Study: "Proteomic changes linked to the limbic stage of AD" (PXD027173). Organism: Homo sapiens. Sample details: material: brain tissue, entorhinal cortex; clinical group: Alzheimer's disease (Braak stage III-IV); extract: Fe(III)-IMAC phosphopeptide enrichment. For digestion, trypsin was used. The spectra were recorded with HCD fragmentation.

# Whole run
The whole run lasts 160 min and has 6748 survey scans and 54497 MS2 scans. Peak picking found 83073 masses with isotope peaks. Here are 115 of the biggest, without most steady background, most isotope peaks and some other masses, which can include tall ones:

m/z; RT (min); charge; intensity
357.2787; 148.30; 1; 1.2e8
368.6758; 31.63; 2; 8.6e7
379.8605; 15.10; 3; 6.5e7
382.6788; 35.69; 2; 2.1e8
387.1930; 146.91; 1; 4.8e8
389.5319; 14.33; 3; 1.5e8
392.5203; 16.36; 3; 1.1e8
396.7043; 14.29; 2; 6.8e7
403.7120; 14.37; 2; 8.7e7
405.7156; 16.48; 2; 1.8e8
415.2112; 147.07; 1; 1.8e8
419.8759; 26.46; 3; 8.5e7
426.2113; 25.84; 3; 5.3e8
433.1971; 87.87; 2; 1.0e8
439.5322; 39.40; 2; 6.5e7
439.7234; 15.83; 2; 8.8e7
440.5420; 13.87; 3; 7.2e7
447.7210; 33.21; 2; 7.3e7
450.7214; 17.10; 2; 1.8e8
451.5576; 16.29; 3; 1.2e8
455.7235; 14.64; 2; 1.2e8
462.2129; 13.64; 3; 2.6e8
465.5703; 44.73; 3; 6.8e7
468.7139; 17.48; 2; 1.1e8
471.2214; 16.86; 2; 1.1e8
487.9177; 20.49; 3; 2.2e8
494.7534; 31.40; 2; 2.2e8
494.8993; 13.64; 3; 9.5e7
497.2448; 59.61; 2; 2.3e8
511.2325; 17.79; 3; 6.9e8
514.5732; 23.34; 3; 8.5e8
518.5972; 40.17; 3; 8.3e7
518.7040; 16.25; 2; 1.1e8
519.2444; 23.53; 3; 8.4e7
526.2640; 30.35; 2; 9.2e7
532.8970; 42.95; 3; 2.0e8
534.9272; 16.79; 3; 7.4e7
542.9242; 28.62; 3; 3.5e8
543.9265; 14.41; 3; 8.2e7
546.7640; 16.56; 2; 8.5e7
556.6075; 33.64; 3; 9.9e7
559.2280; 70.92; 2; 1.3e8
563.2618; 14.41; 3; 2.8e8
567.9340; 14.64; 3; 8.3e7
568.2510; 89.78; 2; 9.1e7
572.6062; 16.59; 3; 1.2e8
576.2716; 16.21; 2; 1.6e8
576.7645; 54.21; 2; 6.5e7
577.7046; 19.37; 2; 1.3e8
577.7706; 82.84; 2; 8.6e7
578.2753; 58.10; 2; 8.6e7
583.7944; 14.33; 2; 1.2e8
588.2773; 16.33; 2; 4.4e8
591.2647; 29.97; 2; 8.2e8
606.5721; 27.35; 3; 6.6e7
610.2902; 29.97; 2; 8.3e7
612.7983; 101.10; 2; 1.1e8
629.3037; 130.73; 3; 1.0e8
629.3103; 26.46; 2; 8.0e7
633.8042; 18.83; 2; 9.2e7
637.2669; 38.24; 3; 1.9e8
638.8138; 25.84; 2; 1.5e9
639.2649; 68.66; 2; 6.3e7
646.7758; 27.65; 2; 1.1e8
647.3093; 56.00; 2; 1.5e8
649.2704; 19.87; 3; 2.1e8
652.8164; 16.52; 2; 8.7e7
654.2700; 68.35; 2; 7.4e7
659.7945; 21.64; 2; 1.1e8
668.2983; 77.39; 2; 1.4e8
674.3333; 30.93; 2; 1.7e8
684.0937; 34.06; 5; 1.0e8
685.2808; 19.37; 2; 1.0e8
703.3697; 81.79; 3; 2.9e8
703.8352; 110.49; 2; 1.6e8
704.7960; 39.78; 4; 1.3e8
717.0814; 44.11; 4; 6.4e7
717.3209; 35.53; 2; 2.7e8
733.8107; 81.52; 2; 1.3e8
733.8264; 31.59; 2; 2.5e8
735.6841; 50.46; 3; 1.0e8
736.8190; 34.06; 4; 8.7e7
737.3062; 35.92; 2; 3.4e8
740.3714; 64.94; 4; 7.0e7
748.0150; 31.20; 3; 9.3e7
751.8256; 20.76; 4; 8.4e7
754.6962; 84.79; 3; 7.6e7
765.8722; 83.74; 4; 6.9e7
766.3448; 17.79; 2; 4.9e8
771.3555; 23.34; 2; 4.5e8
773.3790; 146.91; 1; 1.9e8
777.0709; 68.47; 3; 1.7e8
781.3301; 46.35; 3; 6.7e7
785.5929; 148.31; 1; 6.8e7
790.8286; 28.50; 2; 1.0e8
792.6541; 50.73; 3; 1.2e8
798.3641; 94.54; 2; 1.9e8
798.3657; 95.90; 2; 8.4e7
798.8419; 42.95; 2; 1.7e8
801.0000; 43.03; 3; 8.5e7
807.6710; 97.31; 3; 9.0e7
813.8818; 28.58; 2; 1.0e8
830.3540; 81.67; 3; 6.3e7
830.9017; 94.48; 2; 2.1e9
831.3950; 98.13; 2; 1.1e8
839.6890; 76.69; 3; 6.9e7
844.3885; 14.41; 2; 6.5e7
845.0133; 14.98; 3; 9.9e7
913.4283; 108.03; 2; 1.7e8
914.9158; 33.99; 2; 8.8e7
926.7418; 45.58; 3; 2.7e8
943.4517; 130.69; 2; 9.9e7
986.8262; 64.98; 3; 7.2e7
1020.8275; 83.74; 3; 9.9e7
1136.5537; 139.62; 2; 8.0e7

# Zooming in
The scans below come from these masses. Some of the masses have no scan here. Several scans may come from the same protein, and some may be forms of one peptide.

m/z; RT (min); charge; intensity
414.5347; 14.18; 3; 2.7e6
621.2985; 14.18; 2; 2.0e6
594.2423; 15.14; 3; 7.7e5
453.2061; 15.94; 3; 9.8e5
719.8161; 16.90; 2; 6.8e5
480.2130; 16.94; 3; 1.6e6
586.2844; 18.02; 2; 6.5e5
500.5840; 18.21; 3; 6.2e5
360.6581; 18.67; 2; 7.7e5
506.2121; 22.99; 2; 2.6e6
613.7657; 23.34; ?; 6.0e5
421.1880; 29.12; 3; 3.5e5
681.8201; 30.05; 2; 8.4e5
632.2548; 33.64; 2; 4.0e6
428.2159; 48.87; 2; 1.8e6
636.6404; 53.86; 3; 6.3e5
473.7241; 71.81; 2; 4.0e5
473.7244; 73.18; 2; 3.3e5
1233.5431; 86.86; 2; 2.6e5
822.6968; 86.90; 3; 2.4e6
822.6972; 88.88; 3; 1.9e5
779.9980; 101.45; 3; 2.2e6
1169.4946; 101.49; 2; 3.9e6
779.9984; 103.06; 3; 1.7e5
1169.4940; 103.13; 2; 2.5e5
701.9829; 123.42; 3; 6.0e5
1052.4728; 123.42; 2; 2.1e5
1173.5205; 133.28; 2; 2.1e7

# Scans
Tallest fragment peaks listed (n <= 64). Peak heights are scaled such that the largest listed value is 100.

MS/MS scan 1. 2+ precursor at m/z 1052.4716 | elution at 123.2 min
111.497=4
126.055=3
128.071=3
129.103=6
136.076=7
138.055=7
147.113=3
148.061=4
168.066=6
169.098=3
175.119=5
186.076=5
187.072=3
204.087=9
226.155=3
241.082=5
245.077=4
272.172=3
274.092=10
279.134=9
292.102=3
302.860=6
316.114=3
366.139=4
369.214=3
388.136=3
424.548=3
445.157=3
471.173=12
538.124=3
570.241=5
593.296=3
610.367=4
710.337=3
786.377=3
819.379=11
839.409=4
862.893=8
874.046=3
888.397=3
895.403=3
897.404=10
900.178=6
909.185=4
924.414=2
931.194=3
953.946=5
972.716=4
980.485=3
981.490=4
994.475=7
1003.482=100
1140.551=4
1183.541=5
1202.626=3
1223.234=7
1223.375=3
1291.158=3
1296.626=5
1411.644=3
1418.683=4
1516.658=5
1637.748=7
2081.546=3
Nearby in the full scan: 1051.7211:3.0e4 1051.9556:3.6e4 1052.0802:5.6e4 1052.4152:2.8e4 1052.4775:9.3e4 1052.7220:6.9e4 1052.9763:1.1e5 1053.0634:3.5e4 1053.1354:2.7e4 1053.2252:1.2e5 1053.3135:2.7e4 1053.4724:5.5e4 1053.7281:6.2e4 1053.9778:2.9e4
Assignment: VLS(ph)SPEDLTQDFEEMKR
Est. probability: 0.90
Runners-up: VLSS(ph)PEDLTQDFEEMKR (confidence 0.10)
The doubt is over which residue is modified.
Explained peaks (best match): 175.119 = y1 | 245.077 = internal ED | 369.214 = b4-H3PO4 | 710.337 = b7-H3PO4 | 819.379 = y13²⁺ | 839.409 = y6 | 862.893 = y14²⁺ | 897.404 = y15-H3PO4²⁺ | 953.946 = y16-H3PO4²⁺ | 1003.482 = p-H3PO4²⁺ | 1183.541 = y9 | 1296.626 = y10 | 1411.644 = y11 | 1637.748 = y13

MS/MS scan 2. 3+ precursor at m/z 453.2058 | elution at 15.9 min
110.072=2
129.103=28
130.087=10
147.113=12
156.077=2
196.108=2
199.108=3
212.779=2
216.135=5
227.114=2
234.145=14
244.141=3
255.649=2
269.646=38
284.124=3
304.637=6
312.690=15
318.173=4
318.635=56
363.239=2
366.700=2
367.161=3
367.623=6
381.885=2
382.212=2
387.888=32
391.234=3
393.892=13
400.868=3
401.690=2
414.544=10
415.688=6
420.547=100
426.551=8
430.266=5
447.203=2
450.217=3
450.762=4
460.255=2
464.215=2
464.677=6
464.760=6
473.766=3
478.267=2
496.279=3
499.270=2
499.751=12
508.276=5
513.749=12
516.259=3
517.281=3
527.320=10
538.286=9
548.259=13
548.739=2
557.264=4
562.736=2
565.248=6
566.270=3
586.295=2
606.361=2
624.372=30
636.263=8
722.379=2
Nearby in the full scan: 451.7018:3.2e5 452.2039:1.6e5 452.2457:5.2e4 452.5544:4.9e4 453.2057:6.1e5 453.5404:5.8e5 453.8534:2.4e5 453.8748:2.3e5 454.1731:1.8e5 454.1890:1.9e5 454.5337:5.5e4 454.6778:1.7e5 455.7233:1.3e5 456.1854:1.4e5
Assignment: SRS(ph)RS(ph)PPPVSK
Est. probability: 0.95
Explained peaks: 129.103 = y1-H2O | 130.087 = y1-NH3 | 147.113 = y1 | 216.135 = y2-H2O | 227.114 = b2-NH3 | 234.145 = y2 | 244.141 = b2 | 255.649 = y5-NH3²⁺ | 284.124 = b4²⁺ | 312.690 = y6²⁺ | 318.635 = b5-H3PO4²⁺ | 367.161 = b6-H3PO4²⁺ | 367.623 = b5²⁺ | 391.234 = internal PPPV | 415.688 = b7-H3PO4²⁺ | 420.547 = p-H3PO4³⁺ | 430.266 = y4 | 447.203 = p-H2O³⁺ | 464.215 = b8-H3PO4²⁺ | 464.677 = b7²⁺ | 478.267 = internal PPPVS | 513.749 = b9-H3PO4²⁺ | 527.320 = y5 | 548.739 = y9-H2O²⁺ | 557.264 = b10-H3PO4²⁺ | 562.736 = b9²⁺ | 606.361 = y6-H2O | 624.372 = y6 | 636.263 = b5-H3PO4

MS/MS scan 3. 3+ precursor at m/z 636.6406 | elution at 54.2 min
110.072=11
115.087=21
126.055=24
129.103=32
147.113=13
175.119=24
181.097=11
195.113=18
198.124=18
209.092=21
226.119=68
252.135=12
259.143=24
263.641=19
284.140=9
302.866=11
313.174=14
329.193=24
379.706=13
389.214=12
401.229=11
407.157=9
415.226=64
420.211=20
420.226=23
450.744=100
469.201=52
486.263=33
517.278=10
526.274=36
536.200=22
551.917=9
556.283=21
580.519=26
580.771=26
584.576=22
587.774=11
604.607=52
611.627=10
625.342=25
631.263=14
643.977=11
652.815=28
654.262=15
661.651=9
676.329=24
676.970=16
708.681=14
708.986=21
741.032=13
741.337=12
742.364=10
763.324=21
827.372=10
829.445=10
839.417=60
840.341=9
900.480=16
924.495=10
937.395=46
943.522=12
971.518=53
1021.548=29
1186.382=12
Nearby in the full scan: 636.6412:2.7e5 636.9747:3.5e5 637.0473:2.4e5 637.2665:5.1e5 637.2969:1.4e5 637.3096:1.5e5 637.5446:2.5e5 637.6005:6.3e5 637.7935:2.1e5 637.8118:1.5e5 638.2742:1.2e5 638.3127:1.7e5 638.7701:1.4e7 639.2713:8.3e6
Assignment: HRPQAPAAAAPWSAS(ph)PGR
Est. probability: 0.80
Runners-up: HRPQAPAAAAPWS(ph)ASPGR (confidence 0.10)
The doubt is over which residue is modified.
Explained peaks (best match): 110.072 = imm H | 175.119 = y1 | 198.124 = internal PQ-CO | 226.119 = internal PQ | 284.140 = internal PW | 329.193 = y3 | 379.706 = b7²⁺ | 415.226 = b8²⁺ | 420.211 = y8-H3PO4²⁺ | 450.744 = b9²⁺ | 469.201 = y8²⁺ | 486.263 = b10²⁺ | 526.274 = b11-NH3²⁺ | 556.283 = y6-H3PO4 | 654.262 = y6 | 742.364 = y7-H3PO4 | 829.445 = b8 | 839.417 = y8-H3PO4 | 840.341 = y7 | 900.480 = b9 | 937.395 = y8 | 943.522 = a10 | 971.518 = b10

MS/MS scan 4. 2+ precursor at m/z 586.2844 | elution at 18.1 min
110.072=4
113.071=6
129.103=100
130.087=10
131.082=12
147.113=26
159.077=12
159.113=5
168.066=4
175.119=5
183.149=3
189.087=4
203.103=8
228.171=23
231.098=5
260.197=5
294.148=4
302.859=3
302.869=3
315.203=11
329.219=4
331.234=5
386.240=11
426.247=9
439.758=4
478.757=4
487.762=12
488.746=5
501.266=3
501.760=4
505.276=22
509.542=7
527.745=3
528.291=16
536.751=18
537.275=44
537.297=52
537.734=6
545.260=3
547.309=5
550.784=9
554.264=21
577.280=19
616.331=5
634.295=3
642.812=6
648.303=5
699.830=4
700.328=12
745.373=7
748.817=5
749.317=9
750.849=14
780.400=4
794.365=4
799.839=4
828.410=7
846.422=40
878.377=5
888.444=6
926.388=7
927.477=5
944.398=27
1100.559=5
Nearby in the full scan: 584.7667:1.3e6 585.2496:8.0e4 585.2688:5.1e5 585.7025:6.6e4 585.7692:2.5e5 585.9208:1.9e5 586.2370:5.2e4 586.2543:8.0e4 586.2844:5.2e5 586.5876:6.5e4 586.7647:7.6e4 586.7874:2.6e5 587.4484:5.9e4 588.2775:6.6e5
Assignment: VKTES(ph)SEALK
Est. probability: 0.95
Explained peaks: 129.103 = y1-H2O | 130.087 = y1-NH3 | 147.113 = y1 | 228.171 = b2 | 260.197 = y2 | 329.219 = b3 | 331.234 = y3 | 487.762 = y9-H3PO4²⁺ | 527.745 = y9-H2O²⁺ | 536.751 = y9²⁺ | 537.297 = p-H3PO4²⁺ | 547.309 = y5 | 577.280 = p-H2O²⁺ | 616.331 = y6-H3PO4 | 745.373 = y7-H3PO4 | 846.422 = y8-H3PO4 | 926.388 = y8-H2O | 927.477 = b9-H3PO4 | 944.398 = y8

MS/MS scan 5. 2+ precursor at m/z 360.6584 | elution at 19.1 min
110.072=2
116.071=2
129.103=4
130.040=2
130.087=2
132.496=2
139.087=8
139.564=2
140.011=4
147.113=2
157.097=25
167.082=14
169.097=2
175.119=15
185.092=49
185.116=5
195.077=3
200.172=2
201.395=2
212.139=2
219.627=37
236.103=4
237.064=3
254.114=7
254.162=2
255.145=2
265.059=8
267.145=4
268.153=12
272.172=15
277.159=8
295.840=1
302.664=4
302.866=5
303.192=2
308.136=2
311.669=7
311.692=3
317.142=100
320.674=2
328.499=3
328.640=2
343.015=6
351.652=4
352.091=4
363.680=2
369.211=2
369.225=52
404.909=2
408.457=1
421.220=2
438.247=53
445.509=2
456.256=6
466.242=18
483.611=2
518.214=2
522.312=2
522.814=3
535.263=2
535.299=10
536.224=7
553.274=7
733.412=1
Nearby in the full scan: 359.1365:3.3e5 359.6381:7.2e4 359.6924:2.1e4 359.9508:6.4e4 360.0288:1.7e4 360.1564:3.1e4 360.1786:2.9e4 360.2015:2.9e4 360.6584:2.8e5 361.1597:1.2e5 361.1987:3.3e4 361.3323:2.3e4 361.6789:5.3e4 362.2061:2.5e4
Assignment: unassigned

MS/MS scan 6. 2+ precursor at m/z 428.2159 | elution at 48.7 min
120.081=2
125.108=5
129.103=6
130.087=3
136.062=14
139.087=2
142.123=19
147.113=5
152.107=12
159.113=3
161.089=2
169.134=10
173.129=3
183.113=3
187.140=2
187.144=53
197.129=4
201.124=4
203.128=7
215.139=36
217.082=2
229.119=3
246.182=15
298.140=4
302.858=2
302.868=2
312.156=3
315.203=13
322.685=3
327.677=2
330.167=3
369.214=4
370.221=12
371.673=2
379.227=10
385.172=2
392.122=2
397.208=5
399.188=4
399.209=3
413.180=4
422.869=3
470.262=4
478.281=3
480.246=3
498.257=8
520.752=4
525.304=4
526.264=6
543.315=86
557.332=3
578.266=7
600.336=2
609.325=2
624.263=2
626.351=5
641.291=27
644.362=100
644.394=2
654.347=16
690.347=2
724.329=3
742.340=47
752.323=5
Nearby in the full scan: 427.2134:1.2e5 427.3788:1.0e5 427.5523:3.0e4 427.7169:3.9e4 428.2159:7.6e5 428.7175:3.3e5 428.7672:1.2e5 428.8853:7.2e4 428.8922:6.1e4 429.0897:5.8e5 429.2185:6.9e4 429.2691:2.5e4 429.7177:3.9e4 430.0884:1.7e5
Assignment: LTDLS(ph)VK
Est. probability: 0.99
Explained peaks: 129.103 = y1-H2O | 130.087 = y1-NH3 | 147.113 = y1 | 187.144 = a2 | 197.129 = b2-H2O | 201.124 = internal DL-CO | 215.139 = b2 | 217.082 = internal TD | 229.119 = internal DL | 246.182 = y2 | 312.156 = b3-H2O | 315.203 = y3-H3PO4 | 322.685 = y6-H3PO4²⁺ | 330.167 = b3 | 371.673 = y6²⁺ | 379.227 = p-H3PO4²⁺ | 413.180 = y3 | 526.264 = y4 | 543.315 = y5-H3PO4 | 624.263 = y5-NH3 | 641.291 = y5 | 644.362 = y6-H3PO4 | 724.329 = y6-H2O | 742.340 = y6

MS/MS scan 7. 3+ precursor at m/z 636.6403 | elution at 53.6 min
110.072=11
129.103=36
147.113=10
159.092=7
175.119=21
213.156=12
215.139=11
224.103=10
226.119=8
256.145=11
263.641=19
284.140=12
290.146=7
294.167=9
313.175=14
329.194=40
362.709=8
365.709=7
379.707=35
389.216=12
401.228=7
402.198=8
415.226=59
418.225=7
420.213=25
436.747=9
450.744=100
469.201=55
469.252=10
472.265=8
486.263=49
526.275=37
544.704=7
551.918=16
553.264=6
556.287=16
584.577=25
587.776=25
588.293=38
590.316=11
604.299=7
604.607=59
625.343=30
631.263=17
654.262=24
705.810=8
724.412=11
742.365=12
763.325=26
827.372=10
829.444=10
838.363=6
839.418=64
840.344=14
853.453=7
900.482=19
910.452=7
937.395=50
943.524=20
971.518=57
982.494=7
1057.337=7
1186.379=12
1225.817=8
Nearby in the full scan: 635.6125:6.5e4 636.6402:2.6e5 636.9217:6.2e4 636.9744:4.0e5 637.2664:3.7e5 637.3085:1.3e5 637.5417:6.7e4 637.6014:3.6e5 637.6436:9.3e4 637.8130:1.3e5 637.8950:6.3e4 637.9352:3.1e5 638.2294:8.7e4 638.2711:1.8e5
Assignment: HRPQAPAAAAPWSAS(ph)PGR
Est. probability: 0.98
Explained peaks: 110.072 = imm H | 159.092 = imm W | 175.119 = y1 | 226.119 = internal PQ | 256.145 = internal PW-CO | 284.140 = internal PW | 294.167 = b2 | 329.194 = y3 | 379.707 = b7²⁺ | 415.226 = b8²⁺ | 420.213 = y8-H3PO4²⁺ | 450.744 = b9²⁺ | 469.201 = y8²⁺ | 469.252 = y5-H3PO4 | 486.263 = b10²⁺ | 526.275 = b11-NH3²⁺ | 556.287 = y6-H3PO4 | 590.316 = b5 | 654.262 = y6 | 742.365 = y7-H3PO4 | 829.444 = b8 | 839.418 = y8-H3PO4 | 840.344 = y7 | 900.482 = b9 | 910.452 = y9-H3PO4 | 937.395 = y8 | 943.524 = a10 | 971.518 = b10

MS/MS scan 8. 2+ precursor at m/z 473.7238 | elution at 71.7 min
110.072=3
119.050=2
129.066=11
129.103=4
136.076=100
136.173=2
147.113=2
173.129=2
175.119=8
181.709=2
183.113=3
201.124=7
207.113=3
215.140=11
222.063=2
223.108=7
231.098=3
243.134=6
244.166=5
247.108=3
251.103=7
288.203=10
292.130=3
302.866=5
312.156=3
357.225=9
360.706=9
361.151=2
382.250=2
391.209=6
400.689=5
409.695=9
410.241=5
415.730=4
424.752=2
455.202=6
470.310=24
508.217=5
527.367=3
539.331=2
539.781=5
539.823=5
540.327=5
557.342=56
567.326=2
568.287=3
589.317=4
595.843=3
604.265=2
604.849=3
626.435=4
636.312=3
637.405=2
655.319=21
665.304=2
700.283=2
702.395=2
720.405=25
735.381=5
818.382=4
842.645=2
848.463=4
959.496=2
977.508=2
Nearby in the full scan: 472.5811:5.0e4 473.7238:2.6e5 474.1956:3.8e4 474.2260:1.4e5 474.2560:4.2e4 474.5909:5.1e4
Assignment: GAYSLS(ph)IR
Est. probability: 0.99
Explained peaks: 129.066 = b2 | 136.076 = imm Y | 173.129 = internal SL-CO | 175.119 = y1 | 183.113 = internal SL-H2O | 201.124 = internal SL | 223.108 = internal YS-CO | 251.103 = internal YS | 288.203 = y2 | 292.130 = b3 | 357.225 = y3-H3PO4 | 360.706 = y6-H3PO4²⁺ | 361.151 = b4-H2O | 400.689 = y6-H2O²⁺ | 409.695 = y6²⁺ | 455.202 = y3 | 470.310 = y4-H3PO4 | 557.342 = y5-H3PO4 | 568.287 = y4 | 655.319 = y5 | 720.405 = y6-H3PO4 | 818.382 = y6

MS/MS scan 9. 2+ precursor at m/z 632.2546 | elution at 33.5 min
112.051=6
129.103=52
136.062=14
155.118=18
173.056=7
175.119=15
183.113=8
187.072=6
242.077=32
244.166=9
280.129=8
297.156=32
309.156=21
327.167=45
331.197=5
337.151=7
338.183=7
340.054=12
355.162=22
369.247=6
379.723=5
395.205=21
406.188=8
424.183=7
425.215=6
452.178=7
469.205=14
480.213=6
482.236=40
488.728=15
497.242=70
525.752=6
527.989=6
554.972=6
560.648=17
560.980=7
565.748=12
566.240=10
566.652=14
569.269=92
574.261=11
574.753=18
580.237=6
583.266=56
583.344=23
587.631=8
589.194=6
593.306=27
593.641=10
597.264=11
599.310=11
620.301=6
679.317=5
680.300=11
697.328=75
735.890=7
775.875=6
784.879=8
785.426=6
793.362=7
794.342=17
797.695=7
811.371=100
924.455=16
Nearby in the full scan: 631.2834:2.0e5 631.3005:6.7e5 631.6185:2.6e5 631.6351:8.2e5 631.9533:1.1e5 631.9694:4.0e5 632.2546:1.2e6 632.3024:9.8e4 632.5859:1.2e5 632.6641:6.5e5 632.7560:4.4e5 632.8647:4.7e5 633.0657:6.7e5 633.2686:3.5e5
Assignment: DGS(ph)LNQSSGYR
Est. probability: 0.99
Explained peaks: 173.056 = b2 | 175.119 = y1 | 242.077 = b3-H3PO4 | 338.183 = y2 | 340.054 = b3 | 355.162 = b4-H3PO4 | 395.205 = y3 | 406.188 = y7²⁺ | 469.205 = b5-H3PO4 | 482.236 = y4 | 497.242 = y9-H3PO4²⁺ | 525.752 = y10-H3PO4²⁺ | 569.269 = y5 | 583.266 = p-H3PO4²⁺ | 597.264 = b6-H3PO4 | 679.317 = y6-H2O | 680.300 = y6-NH3 | 697.328 = y6 | 793.362 = y7-H2O | 794.342 = y7-NH3 | 811.371 = y7 | 924.455 = y8

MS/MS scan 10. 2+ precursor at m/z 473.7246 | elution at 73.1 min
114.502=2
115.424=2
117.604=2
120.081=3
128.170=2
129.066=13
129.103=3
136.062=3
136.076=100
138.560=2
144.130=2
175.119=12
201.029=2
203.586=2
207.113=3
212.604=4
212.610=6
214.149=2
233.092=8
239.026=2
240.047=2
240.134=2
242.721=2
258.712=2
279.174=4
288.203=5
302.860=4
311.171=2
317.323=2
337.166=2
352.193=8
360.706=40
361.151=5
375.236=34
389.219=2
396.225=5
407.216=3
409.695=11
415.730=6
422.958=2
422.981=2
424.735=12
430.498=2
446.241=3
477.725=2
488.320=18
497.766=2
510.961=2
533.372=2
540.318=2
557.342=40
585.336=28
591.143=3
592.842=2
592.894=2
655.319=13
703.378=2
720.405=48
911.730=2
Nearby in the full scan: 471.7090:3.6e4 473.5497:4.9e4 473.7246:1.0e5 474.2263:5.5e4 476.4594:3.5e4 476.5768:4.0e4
Same precursor as scan 8. A modification may sit on another residue here, which would move the fragments between the two sites. Shared peaks include scan 8's b2, y1, y2, y5 and y6²⁺.
Assignment: GAYS(ph)LSIR
Est. probability: 0.99
Explained peaks: 129.066 = b2 | 136.076 = imm Y | 175.119 = y1 | 279.174 = y5-H3PO4²⁺ | 288.203 = y2 | 360.706 = y6-H3PO4²⁺ | 361.151 = b4-H3PO4 | 375.236 = y3 | 396.225 = y7-H3PO4²⁺ | 409.695 = y6²⁺ | 424.735 = p-H3PO4²⁺ | 488.320 = y4 | 557.342 = y5-H3PO4 | 655.319 = y5 | 720.405 = y6-H3PO4

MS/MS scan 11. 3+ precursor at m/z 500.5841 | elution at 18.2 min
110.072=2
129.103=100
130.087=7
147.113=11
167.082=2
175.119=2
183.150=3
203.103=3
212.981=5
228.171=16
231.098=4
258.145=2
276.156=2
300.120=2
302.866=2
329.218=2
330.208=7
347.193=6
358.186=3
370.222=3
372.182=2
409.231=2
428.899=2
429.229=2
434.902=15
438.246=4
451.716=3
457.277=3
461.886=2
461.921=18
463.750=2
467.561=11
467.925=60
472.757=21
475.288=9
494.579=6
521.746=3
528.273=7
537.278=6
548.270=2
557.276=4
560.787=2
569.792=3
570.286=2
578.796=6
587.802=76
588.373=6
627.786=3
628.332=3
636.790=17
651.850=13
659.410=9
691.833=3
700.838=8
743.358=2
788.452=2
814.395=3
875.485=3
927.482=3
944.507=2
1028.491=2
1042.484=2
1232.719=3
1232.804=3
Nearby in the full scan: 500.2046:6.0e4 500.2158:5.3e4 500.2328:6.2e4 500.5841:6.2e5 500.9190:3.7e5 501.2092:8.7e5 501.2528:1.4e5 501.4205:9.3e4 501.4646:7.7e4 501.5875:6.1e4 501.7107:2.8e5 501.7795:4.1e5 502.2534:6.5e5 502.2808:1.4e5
Against scan 4, this peptide measures about 328.18 Da heavier. Recurring here: scan 4's b2, b3 and y1. Shifted by that mass, divided by the ion's charge: scan 4's y2 to 588.373 (y5 here), y3 to 659.410 (y6 here), y5 to 875.485 (y8 here), y9²⁺ to 700.838 (y12²⁺ here).
Assignment: VKTES(ph)SEALKAEK
Est. probability: 0.98
Explained peaks: 129.103 = y1-H2O | 130.087 = y1-NH3 | 147.113 = y1 | 203.103 = internal TE-CO | 228.171 = b2 | 231.098 = internal TE | 258.145 = y2-H2O | 276.156 = y2 | 329.218 = b3 | 330.208 = y6²⁺ | 347.193 = y3 | 372.182 = b7-H3PO4²⁺ | 438.246 = y8²⁺ | 457.277 = y4-H2O | 467.561 = y12³⁺ | 467.925 = p-H3PO4³⁺ | 472.757 = y9-H3PO4²⁺ | 475.288 = y4 | 494.579 = p-H2O³⁺ | 521.746 = y9²⁺ | 537.278 = y10-H3PO4²⁺ | 587.802 = y11-H3PO4²⁺ | 588.373 = y5 | 627.786 = y11-H2O²⁺ | 628.332 = b12-H3PO4²⁺ | 636.790 = y11²⁺ | 651.850 = y12-H3PO4²⁺ | 659.410 = y6 | 691.833 = y12-H2O²⁺ | 700.838 = y12²⁺ | 743.358 = b7-H3PO4 | 788.452 = y7 | 814.395 = b8-H3PO4 | 875.485 = y8 | 927.482 = b9-H3PO4 | 944.507 = y9-H3PO4 | 1042.484 = y9

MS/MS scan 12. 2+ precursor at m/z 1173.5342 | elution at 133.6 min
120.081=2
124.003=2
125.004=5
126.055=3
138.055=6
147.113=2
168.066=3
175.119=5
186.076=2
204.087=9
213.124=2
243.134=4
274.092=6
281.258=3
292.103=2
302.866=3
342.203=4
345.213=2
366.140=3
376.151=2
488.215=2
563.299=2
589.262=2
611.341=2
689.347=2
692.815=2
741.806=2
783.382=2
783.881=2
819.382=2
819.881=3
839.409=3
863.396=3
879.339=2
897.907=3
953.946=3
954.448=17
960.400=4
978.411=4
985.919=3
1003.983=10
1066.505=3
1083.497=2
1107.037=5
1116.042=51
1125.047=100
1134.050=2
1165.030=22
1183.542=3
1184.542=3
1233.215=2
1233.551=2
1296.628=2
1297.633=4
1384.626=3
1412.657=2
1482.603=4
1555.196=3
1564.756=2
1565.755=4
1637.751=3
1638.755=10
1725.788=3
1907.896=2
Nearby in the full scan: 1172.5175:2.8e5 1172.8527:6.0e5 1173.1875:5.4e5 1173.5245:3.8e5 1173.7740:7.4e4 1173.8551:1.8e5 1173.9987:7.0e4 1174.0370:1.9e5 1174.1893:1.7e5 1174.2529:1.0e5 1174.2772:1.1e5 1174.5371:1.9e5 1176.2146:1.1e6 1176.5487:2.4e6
Relative to scan 1, this peptide measures about 242.13 Da heavier. Recurring here: that scan's y1, y6, y9, y10, y13 and y13²⁺.
Assignment: ELVLSS(ph)PEDLTQDFEEMKR
Est. probability: 0.70
Runners-up: ELVLS(ph)SPEDLTQDFEEMKR (confidence 0.30)
The doubt is over which residue is modified.
Explained peaks (best match): 120.081 = imm F | 175.119 = y1 | 243.134 = b2 | 342.203 = b3 | 563.299 = y4 | 611.341 = b6-H3PO4 | 819.382 = y13²⁺ | 819.881 = y13²⁺+i | 839.409 = y6 | 953.946 = y16-H3PO4²⁺ | 1165.030 = p-NH3²⁺ | 1183.542 = y9 | 1184.542 = y9+i | 1296.628 = y10 | 1297.633 = y10+i | 1637.751 = y13

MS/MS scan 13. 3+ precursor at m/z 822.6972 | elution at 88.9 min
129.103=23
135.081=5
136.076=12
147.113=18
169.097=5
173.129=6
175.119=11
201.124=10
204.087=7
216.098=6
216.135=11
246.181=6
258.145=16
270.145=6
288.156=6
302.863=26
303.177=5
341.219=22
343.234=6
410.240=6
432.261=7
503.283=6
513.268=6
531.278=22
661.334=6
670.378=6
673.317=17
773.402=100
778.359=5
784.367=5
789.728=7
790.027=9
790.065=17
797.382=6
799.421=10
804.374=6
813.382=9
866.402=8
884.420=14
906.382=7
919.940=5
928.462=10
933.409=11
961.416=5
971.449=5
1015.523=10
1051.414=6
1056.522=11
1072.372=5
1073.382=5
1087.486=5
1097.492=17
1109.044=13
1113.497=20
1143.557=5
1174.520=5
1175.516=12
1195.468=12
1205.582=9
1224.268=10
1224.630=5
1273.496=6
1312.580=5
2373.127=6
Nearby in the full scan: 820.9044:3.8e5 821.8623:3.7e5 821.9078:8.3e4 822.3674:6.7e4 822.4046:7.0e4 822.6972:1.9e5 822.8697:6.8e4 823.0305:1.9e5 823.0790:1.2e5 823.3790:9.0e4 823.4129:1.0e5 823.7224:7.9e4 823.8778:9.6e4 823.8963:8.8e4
Assignment: KVAELEEEQSQGS(ph)SSYSDWVK
Est. probability: 0.60
Runners-up: KVAELEEEQSQGSS(ph)SYSDWVK (confidence 0.25); KVAELEEEQSQGSSS(ph)YSDWVK (confidence 0.10)
The doubt is over which residue is modified.
Explained peaks (best match): 129.103 = y1-H2O | 136.076 = imm Y | 147.113 = y1 | 246.181 = y2 | 410.240 = b4-H2O | 432.261 = y3 | 670.378 = b6 | 797.382 = y6 | 799.421 = b7 | 866.402 = y7-H2O | 884.420 = y7 | 928.462 = b8 | 971.449 = y8 | 1056.522 = b9 | 1097.492 = y10-H3PO4 | 1143.557 = b10 | 1195.468 = y10 | 1312.580 = y12-H3PO4

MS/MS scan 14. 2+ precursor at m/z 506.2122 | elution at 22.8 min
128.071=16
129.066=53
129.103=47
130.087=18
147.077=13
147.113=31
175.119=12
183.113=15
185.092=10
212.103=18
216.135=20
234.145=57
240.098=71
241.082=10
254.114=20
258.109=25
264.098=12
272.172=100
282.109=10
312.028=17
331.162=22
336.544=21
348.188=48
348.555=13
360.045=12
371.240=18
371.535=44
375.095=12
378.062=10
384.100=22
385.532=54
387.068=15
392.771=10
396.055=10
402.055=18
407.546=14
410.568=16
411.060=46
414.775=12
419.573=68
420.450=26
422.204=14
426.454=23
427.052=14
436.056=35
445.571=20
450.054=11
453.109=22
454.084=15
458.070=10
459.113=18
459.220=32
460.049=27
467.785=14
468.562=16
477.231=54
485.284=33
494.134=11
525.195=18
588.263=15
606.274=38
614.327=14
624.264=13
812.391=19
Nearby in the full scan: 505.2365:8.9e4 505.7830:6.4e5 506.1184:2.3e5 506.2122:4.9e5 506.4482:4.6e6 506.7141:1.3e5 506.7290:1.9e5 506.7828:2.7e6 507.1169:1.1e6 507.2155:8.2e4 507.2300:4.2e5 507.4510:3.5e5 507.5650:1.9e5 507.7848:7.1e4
Assignment: ES(ph)TENVPR
Est. probability: 0.45
Runners-up: EST(ph)ENVPR (confidence 0.45)
The doubt is over which residue is modified.
Explained peaks (best match): 175.119 = y1 | 272.172 = y2 | 371.240 = y3 | 485.284 = y4 | 614.327 = y5

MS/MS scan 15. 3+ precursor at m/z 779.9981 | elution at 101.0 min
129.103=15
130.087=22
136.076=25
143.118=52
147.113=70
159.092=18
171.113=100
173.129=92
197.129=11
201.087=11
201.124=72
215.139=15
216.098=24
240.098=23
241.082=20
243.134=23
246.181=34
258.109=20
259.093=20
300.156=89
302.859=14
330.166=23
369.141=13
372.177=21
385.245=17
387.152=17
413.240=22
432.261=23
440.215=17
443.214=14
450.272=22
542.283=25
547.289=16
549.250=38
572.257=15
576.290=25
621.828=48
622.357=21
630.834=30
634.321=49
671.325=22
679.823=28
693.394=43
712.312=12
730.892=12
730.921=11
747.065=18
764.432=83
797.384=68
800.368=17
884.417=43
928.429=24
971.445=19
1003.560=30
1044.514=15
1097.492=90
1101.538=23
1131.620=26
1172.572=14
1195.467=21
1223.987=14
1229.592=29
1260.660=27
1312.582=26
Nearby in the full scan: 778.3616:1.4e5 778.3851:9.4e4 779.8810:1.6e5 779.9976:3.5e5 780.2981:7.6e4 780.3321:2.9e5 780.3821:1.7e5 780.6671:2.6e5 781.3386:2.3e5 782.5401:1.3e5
Assignment: VAELEEEQSQGS(ph)SSYSDWVK
Est. probability: 0.98
Explained peaks: 129.103 = y1-H2O | 130.087 = y1-NH3 | 136.076 = imm Y | 143.118 = a2 | 147.113 = y1 | 159.092 = imm W | 171.113 = b2 | 201.087 = internal AE | 215.139 = internal EL-CO | 216.098 = internal QS | 240.098 = internal EQ-H2O | 241.082 = internal EE-H2O | 243.134 = internal EL | 246.181 = y2 | 258.109 = internal EQ | 259.093 = internal EE | 300.156 = b3 | 369.141 = internal EEQ-H2O | 372.177 = internal ELE | 385.245 = a4 | 387.152 = internal EEQ | 413.240 = b4 | 432.261 = y3 | 443.214 = internal AELE | 542.283 = b5 | 547.289 = y4 | 549.250 = y10-H3PO4²⁺ | 634.321 = y5 | 671.325 = b6 | 797.384 = y6 | 800.368 = b7 | 884.417 = y7 | 928.429 = b8 | 971.445 = y8 | 1097.492 = y10-H3PO4 | 1195.467 = y10 | 1312.582 = y12-H3PO4

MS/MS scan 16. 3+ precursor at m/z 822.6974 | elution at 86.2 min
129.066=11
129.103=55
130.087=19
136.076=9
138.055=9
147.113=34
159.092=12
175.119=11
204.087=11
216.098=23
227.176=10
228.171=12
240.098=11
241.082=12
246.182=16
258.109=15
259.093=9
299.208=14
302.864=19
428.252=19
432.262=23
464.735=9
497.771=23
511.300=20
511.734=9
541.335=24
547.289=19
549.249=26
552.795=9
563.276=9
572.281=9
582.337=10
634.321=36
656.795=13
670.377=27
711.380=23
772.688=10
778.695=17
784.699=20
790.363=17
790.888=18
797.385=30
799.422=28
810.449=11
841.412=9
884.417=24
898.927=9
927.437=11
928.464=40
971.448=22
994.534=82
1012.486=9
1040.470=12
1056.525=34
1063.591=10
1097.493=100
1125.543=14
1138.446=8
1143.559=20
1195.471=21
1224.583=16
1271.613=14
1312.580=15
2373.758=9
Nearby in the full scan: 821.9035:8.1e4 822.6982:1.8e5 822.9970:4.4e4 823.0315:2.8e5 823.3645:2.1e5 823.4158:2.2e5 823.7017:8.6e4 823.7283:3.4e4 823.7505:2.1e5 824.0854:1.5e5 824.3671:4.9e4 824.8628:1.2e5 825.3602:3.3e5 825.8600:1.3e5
Against scan 15, this peptide measures about 128.10 Da heavier. Recurring here: scan 15's y2, y3, y4, y5, y6, y7, y8 and y10. Moved by the same mass: that scan's b2 to 299.208 (b3 here), b3 to 428.252 (b4 here), b4 to 541.335 (b5 here), b5 to 670.377 (b6 here), b6 to 799.422 (b7 here).
Assignment: KVAELEEEQSQGS(ph)SSYSDWVK
Est. probability: 0.95
Explained peaks: 129.103 = y1-H2O | 130.087 = y1-NH3 | 136.076 = imm Y | 147.113 = y1 | 159.092 = imm W | 216.098 = internal QS | 228.171 = b2 | 240.098 = internal EQ-H2O | 241.082 = internal EE-H2O | 246.182 = y2 | 258.109 = internal EQ | 259.093 = internal EE | 299.208 = b3 | 428.252 = b4 | 432.262 = y3 | 464.735 = b8²⁺ | 541.335 = b5 | 547.289 = y4 | 549.249 = y10-H3PO4²⁺ | 563.276 = b10-H2O²⁺ | 572.281 = b10²⁺ | 634.321 = y5 | 656.795 = y12-H3PO4²⁺ | 670.377 = b6 | 797.385 = y6 | 799.422 = b7 | 884.417 = y7 | 928.464 = b8 | 971.448 = y8 | 1040.470 = y9-H3PO4 | 1056.525 = b9 | 1097.493 = y10-H3PO4 | 1125.543 = b10-H2O | 1138.446 = y9 | 1143.559 = b10 | 1195.471 = y10 | 1271.613 = b11 | 1312.580 = y12-H3PO4

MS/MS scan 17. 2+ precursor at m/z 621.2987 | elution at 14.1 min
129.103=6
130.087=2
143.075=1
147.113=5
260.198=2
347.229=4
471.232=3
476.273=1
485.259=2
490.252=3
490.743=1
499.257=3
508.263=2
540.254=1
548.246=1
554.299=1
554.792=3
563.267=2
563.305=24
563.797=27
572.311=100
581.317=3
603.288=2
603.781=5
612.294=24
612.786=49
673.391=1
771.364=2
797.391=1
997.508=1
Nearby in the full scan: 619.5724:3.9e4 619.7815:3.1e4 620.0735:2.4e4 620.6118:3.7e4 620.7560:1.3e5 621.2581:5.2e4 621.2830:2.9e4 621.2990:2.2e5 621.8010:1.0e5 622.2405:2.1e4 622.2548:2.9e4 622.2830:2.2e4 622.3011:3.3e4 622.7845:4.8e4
Assignment: QRADS(ph)KESLK
Est. probability: 0.99
Explained peaks: 129.103 = y1-H2O | 130.087 = y1-NH3 | 147.113 = y1 | 260.198 = y2 | 347.229 = y3 | 471.232 = b4 | 476.273 = y4 | 499.257 = b9-H3PO4²⁺ | 540.254 = b5-H3PO4 | 548.246 = b9²⁺ | 572.311 = p-H3PO4²⁺ | 612.294 = p-H2O²⁺ | 612.786 = p-NH3²⁺ | 673.391 = y6-H3PO4 | 771.364 = y6 | 797.391 = b7-H3PO4 | 997.508 = b9-H3PO4

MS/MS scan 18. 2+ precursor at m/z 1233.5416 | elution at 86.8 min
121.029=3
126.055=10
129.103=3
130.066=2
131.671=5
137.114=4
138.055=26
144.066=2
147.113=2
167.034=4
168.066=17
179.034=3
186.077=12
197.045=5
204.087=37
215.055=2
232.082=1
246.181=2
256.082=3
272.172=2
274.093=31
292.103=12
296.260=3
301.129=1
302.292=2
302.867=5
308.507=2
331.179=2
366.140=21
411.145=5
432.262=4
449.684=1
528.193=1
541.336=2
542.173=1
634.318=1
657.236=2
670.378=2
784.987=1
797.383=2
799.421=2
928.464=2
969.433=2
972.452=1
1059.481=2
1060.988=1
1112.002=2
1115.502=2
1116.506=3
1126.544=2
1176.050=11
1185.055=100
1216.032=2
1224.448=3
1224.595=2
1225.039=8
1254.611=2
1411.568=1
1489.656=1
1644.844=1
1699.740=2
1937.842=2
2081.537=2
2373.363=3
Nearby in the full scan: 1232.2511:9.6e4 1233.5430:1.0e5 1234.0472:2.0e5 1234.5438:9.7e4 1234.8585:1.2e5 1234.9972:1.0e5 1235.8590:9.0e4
Same neutral mass as scan 16, at another charge. A modification may sit on another residue here, which would move the fragments between the two sites. Shared peaks include that scan's b6, b7, b8, y1, y2, y3, y5 and y6.
Assignment: KVAELEEEQS(ph)QGSSSYSDWVK
Est. probability: 0.75
Explained peaks: 129.103 = y1-H2O | 147.113 = y1 | 246.181 = y2 | 432.262 = y3 | 541.336 = b5 | 634.318 = y5 | 670.378 = b6 | 797.383 = y6 | 799.421 = b7 | 928.464 = b8 | 1115.502 = y10 | 1116.506 = y10+i | 1225.039 = p-NH3²⁺

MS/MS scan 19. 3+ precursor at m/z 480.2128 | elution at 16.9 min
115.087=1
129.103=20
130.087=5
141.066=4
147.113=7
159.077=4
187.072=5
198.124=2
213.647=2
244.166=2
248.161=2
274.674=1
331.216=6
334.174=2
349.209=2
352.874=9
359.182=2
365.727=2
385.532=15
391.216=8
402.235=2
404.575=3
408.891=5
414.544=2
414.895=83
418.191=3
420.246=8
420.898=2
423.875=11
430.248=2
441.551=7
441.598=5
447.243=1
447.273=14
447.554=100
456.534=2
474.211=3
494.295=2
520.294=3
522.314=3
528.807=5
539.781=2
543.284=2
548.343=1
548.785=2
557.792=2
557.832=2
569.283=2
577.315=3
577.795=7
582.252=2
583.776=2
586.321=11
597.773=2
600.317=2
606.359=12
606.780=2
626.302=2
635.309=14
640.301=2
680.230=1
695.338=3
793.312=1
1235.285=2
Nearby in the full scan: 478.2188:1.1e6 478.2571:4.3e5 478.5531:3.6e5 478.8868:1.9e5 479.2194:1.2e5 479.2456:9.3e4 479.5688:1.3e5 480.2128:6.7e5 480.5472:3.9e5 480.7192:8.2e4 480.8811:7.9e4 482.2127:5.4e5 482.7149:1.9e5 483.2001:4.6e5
Assignment: ADS(ph)KES(ph)LKATTK
Est. probability: 0.99
Explained peaks: 129.103 = y1-H2O | 130.087 = y1-NH3 | 147.113 = y1 | 159.077 = a2 | 187.072 = b2 | 248.161 = y2 | 274.674 = y5²⁺ | 331.216 = y6²⁺ | 349.209 = y3 | 365.727 = y7-H3PO4²⁺ | 402.235 = y4-H2O | 418.191 = y10³⁺ | 420.246 = y4 | 430.248 = y8-H3PO4²⁺ | 447.554 = p-H3PO4³⁺ | 456.534 = y11³⁺ | 474.211 = p-H2O³⁺ | 494.295 = y9-H3PO4²⁺ | 543.284 = y9²⁺ | 548.343 = y5 | 577.795 = y10-H3PO4²⁺ | 597.773 = b11-H3PO4²⁺ | 635.309 = y11-H3PO4²⁺ | 680.230 = b6-H3PO4 | 793.312 = b7-H3PO4

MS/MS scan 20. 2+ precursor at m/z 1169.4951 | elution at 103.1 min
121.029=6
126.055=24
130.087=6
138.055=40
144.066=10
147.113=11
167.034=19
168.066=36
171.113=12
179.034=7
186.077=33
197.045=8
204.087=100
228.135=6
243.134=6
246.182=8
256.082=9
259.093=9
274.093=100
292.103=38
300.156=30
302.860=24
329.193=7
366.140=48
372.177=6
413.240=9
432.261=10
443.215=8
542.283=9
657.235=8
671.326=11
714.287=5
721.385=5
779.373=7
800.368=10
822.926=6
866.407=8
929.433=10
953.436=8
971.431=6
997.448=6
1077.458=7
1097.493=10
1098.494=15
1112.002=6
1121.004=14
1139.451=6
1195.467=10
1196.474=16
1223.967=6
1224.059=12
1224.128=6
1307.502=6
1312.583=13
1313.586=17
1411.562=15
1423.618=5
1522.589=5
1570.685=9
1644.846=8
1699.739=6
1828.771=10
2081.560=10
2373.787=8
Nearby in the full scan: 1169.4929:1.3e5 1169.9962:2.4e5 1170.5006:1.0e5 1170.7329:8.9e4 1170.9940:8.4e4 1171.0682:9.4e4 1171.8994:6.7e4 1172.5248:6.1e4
Same neutral mass as scan 15, at another charge, but 2 min later. A modification may sit on another residue here, which would move the fragments between the two sites. Recurring here: scan 15's b4, b5, b6, b7, y1, y2, y3 and y10.
Assignment: VAELEEEQSQGSSSYS(ph)DWVK
Est. probability: 0.98
Explained peaks: 130.087 = y1-NH3 | 147.113 = y1 | 171.113 = b2 | 246.182 = y2 | 300.156 = b3 | 413.240 = b4 | 432.261 = y3 | 542.283 = b5 | 671.326 = b6 | 714.287 = y5 | 779.373 = y6-H3PO4 | 800.368 = b7 | 866.407 = y7-H3PO4 | 953.436 = y8-H3PO4 | 997.448 = b9-H2O | 1097.493 = y10-H3PO4 | 1195.467 = y10 | 1312.583 = y12-H3PO4 | 1313.586 = y12-H3PO4+i

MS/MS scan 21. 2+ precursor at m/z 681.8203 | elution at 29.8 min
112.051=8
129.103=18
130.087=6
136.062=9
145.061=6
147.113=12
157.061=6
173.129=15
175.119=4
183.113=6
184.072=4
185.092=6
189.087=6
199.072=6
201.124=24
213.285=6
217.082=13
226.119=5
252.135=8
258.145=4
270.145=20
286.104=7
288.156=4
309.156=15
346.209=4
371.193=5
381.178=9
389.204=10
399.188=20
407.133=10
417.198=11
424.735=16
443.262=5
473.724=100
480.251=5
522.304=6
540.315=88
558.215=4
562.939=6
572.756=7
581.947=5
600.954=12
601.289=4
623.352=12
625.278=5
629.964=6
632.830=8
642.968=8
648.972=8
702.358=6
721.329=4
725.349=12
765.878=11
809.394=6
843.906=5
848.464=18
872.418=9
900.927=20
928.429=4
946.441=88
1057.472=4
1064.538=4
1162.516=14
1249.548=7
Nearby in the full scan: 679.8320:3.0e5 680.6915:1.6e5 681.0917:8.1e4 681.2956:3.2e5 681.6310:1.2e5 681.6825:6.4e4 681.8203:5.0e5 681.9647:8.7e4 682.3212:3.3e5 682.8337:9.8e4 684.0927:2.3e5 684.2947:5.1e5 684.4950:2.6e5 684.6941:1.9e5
Assignment: LSSEPQT(ph)PPAQK
Est. probability: 0.99
Explained peaks: 129.103 = y1-H2O | 130.087 = y1-NH3 | 147.113 = y1 | 173.129 = a2 | 183.113 = b2-H2O | 189.087 = internal SE-CO | 199.072 = internal SE-H2O | 201.124 = b2 | 217.082 = internal SE | 226.119 = internal PQ | 258.145 = y2-NH3 | 270.145 = b3-H2O | 288.156 = b3 | 346.209 = y3 | 389.204 = a4 | 399.188 = b4-H2O | 407.133 = internal PQT(ph) | 417.198 = b4 | 424.735 = y8-H3PO4²⁺ | 443.262 = y4 | 473.724 = y8²⁺ | 540.315 = y5 | 572.756 = y10-H2O²⁺ | 623.352 = y6-H3PO4 | 625.278 = y11²⁺ | 632.830 = p-H3PO4²⁺ | 721.329 = y6 | 725.349 = b7-H3PO4 | 848.464 = y8-H3PO4 | 928.429 = y8-H2O | 946.441 = y8 | 1057.472 = y9-H2O | 1064.538 = y10-H3PO4 | 1162.516 = y10 | 1249.548 = y11

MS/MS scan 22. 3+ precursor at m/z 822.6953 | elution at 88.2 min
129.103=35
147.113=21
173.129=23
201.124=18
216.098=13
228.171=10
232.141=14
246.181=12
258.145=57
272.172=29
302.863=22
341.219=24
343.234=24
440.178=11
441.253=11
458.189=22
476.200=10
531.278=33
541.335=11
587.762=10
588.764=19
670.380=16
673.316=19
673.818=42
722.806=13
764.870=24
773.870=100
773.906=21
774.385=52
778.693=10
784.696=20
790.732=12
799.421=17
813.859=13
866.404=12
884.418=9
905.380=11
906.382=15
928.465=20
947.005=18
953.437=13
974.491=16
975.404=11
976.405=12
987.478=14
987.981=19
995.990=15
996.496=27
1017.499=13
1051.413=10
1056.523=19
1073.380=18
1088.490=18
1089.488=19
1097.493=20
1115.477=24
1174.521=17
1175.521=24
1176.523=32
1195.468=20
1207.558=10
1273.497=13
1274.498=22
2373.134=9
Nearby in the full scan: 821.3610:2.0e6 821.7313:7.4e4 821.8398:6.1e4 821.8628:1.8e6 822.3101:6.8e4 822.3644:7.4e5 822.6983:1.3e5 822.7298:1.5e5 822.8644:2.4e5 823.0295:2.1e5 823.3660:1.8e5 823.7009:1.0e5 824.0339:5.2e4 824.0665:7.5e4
Same precursor as scan 16, but 2 min later. A modification may sit on another residue here, which would move the fragments between the two sites. The peaks in common include scan 16's b6, b7, b8, b9, y1, y2, y7 and y10.
Assignment: KVAELEEEQSQGSS(ph)SYSDWVK
Est. probability: 0.55
Runners-up: KVAELEEEQSQGSSSYS(ph)DWVK (confidence 0.30); KVAELEEEQSQGSSS(ph)YSDWVK (confidence 0.10)
The doubt is over which residue is modified.
Explained peaks (best match): 129.103 = y1-H2O | 147.113 = y1 | 228.171 = b2 | 246.181 = y2 | 541.335 = b5 | 670.380 = b6 | 799.421 = b7 | 866.404 = y7-H2O | 884.418 = y7 | 928.465 = b8 | 953.437 = y8-H3PO4 | 1051.413 = y8 | 1056.523 = b9 | 1097.493 = y10-H3PO4 | 1195.468 = y10

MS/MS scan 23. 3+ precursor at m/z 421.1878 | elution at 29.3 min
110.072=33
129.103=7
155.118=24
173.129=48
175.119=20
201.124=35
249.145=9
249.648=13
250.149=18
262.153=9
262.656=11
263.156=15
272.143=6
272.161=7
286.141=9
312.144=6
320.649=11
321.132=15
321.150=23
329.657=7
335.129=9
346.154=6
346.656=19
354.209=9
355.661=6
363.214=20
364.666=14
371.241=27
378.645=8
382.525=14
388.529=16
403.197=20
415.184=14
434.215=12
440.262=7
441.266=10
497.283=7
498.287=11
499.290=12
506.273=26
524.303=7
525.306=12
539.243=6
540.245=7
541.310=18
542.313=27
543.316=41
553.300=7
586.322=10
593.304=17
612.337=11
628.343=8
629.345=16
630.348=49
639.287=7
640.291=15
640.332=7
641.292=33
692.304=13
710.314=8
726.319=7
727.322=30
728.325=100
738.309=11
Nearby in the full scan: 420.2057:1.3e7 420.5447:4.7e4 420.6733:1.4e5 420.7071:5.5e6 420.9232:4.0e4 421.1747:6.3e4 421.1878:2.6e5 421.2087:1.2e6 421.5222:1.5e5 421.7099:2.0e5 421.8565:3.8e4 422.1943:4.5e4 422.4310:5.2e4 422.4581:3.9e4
Assignment: HNS(ph)IHSPSFR
Est. probability: 0.99
Explained peaks: 110.072 = imm H | 175.119 = y1 | 286.141 = b5-H3PO4²⁺ | 321.132 = b3-H3PO4 | 329.657 = b6-H3PO4²⁺ | 335.129 = b5²⁺ | 378.645 = b6²⁺ | 388.529 = p-H3PO4³⁺ | 415.184 = p-H2O³⁺ | 434.215 = b4-H3PO4 | 506.273 = y4 | 593.304 = y5

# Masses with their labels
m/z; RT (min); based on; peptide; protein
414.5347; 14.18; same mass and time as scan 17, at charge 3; QRADS(ph)KESLK; MAP1A
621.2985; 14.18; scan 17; QRADS(ph)KESLK; MAP1A
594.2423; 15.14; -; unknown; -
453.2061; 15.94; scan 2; SRS(ph)RS(ph)PPPVSK; SRSF2
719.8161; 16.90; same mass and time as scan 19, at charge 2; ADS(ph)KES(ph)LKATTK; MAP1A
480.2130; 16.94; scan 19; ADS(ph)KES(ph)LKATTK; MAP1A
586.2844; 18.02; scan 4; VKTES(ph)SEALK; MAP1A
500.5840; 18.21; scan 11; VKTES(ph)SEALKAEK; MAP1A
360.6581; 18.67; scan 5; unknown; -
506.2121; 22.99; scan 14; ES(ph)TENVPR (site uncertain); NPY
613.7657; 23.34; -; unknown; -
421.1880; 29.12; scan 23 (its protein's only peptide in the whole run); HNS(ph)IHSPSFR; THSD1 (rests on one peptide)
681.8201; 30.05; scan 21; LSSEPQT(ph)PPAQK; MAP1A
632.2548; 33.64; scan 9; DGS(ph)LNQSSGYR; FYN
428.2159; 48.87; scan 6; LTDLS(ph)VK; FYN
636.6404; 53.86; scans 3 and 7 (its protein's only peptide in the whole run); HRPQAPAAAAPWSAS(ph)PGR; GPR150 (rests on one peptide)
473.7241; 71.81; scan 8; GAYSLS(ph)IR; FYN (or a close relative)
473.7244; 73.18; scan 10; GAYS(ph)LSIR; FYN (or a close relative)
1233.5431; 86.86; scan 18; KVAELEEEQS(ph)QGSSSYSDWVK (uncertain); MAP1A, if the peptide is right
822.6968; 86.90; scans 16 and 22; KVAELEEEQSQGS(ph)SSYSDWVK; MAP1A
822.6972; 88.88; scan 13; KVAELEEEQSQGS(ph)SSYSDWVK (site uncertain); MAP1A
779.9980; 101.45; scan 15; VAELEEEQSQGS(ph)SSYSDWVK; MAP1A
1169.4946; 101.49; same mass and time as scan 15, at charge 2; VAELEEEQSQGS(ph)SSYSDWVK; MAP1A
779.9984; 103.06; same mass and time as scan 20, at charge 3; VAELEEEQSQGSSSYS(ph)DWVK; MAP1A
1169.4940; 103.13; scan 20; VAELEEEQSQGSSSYS(ph)DWVK; MAP1A
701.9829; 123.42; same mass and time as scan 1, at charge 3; VLS(ph)SPEDLTQDFEEMKR (site uncertain); MAP1A
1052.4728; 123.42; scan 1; VLS(ph)SPEDLTQDFEEMKR (site uncertain); MAP1A
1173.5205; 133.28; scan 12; ELVLSS(ph)PEDLTQDFEEMKR (site uncertain); MAP1A

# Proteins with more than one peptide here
- Scans 1, 4, 11, 12, 13, 15, 16, 17, 19, 20, 21 and 22: 9 peptides of Microtubule-associated protein 1A (MAP1A, P78559). These scans cover residues 105-125, 315-328, 380-392, 498-509 and 522-540 of its 2803 residues. Scan 18 may belong here too.
- Scans 6, 8, 9 and 10: 3 peptides of Tyrosine-protein kinase Fyn (FYN, P06241). These scans cover residues 19-29, 183-190 and 253-259 of its 537 residues. 1 of the peptides could also come from a close relative.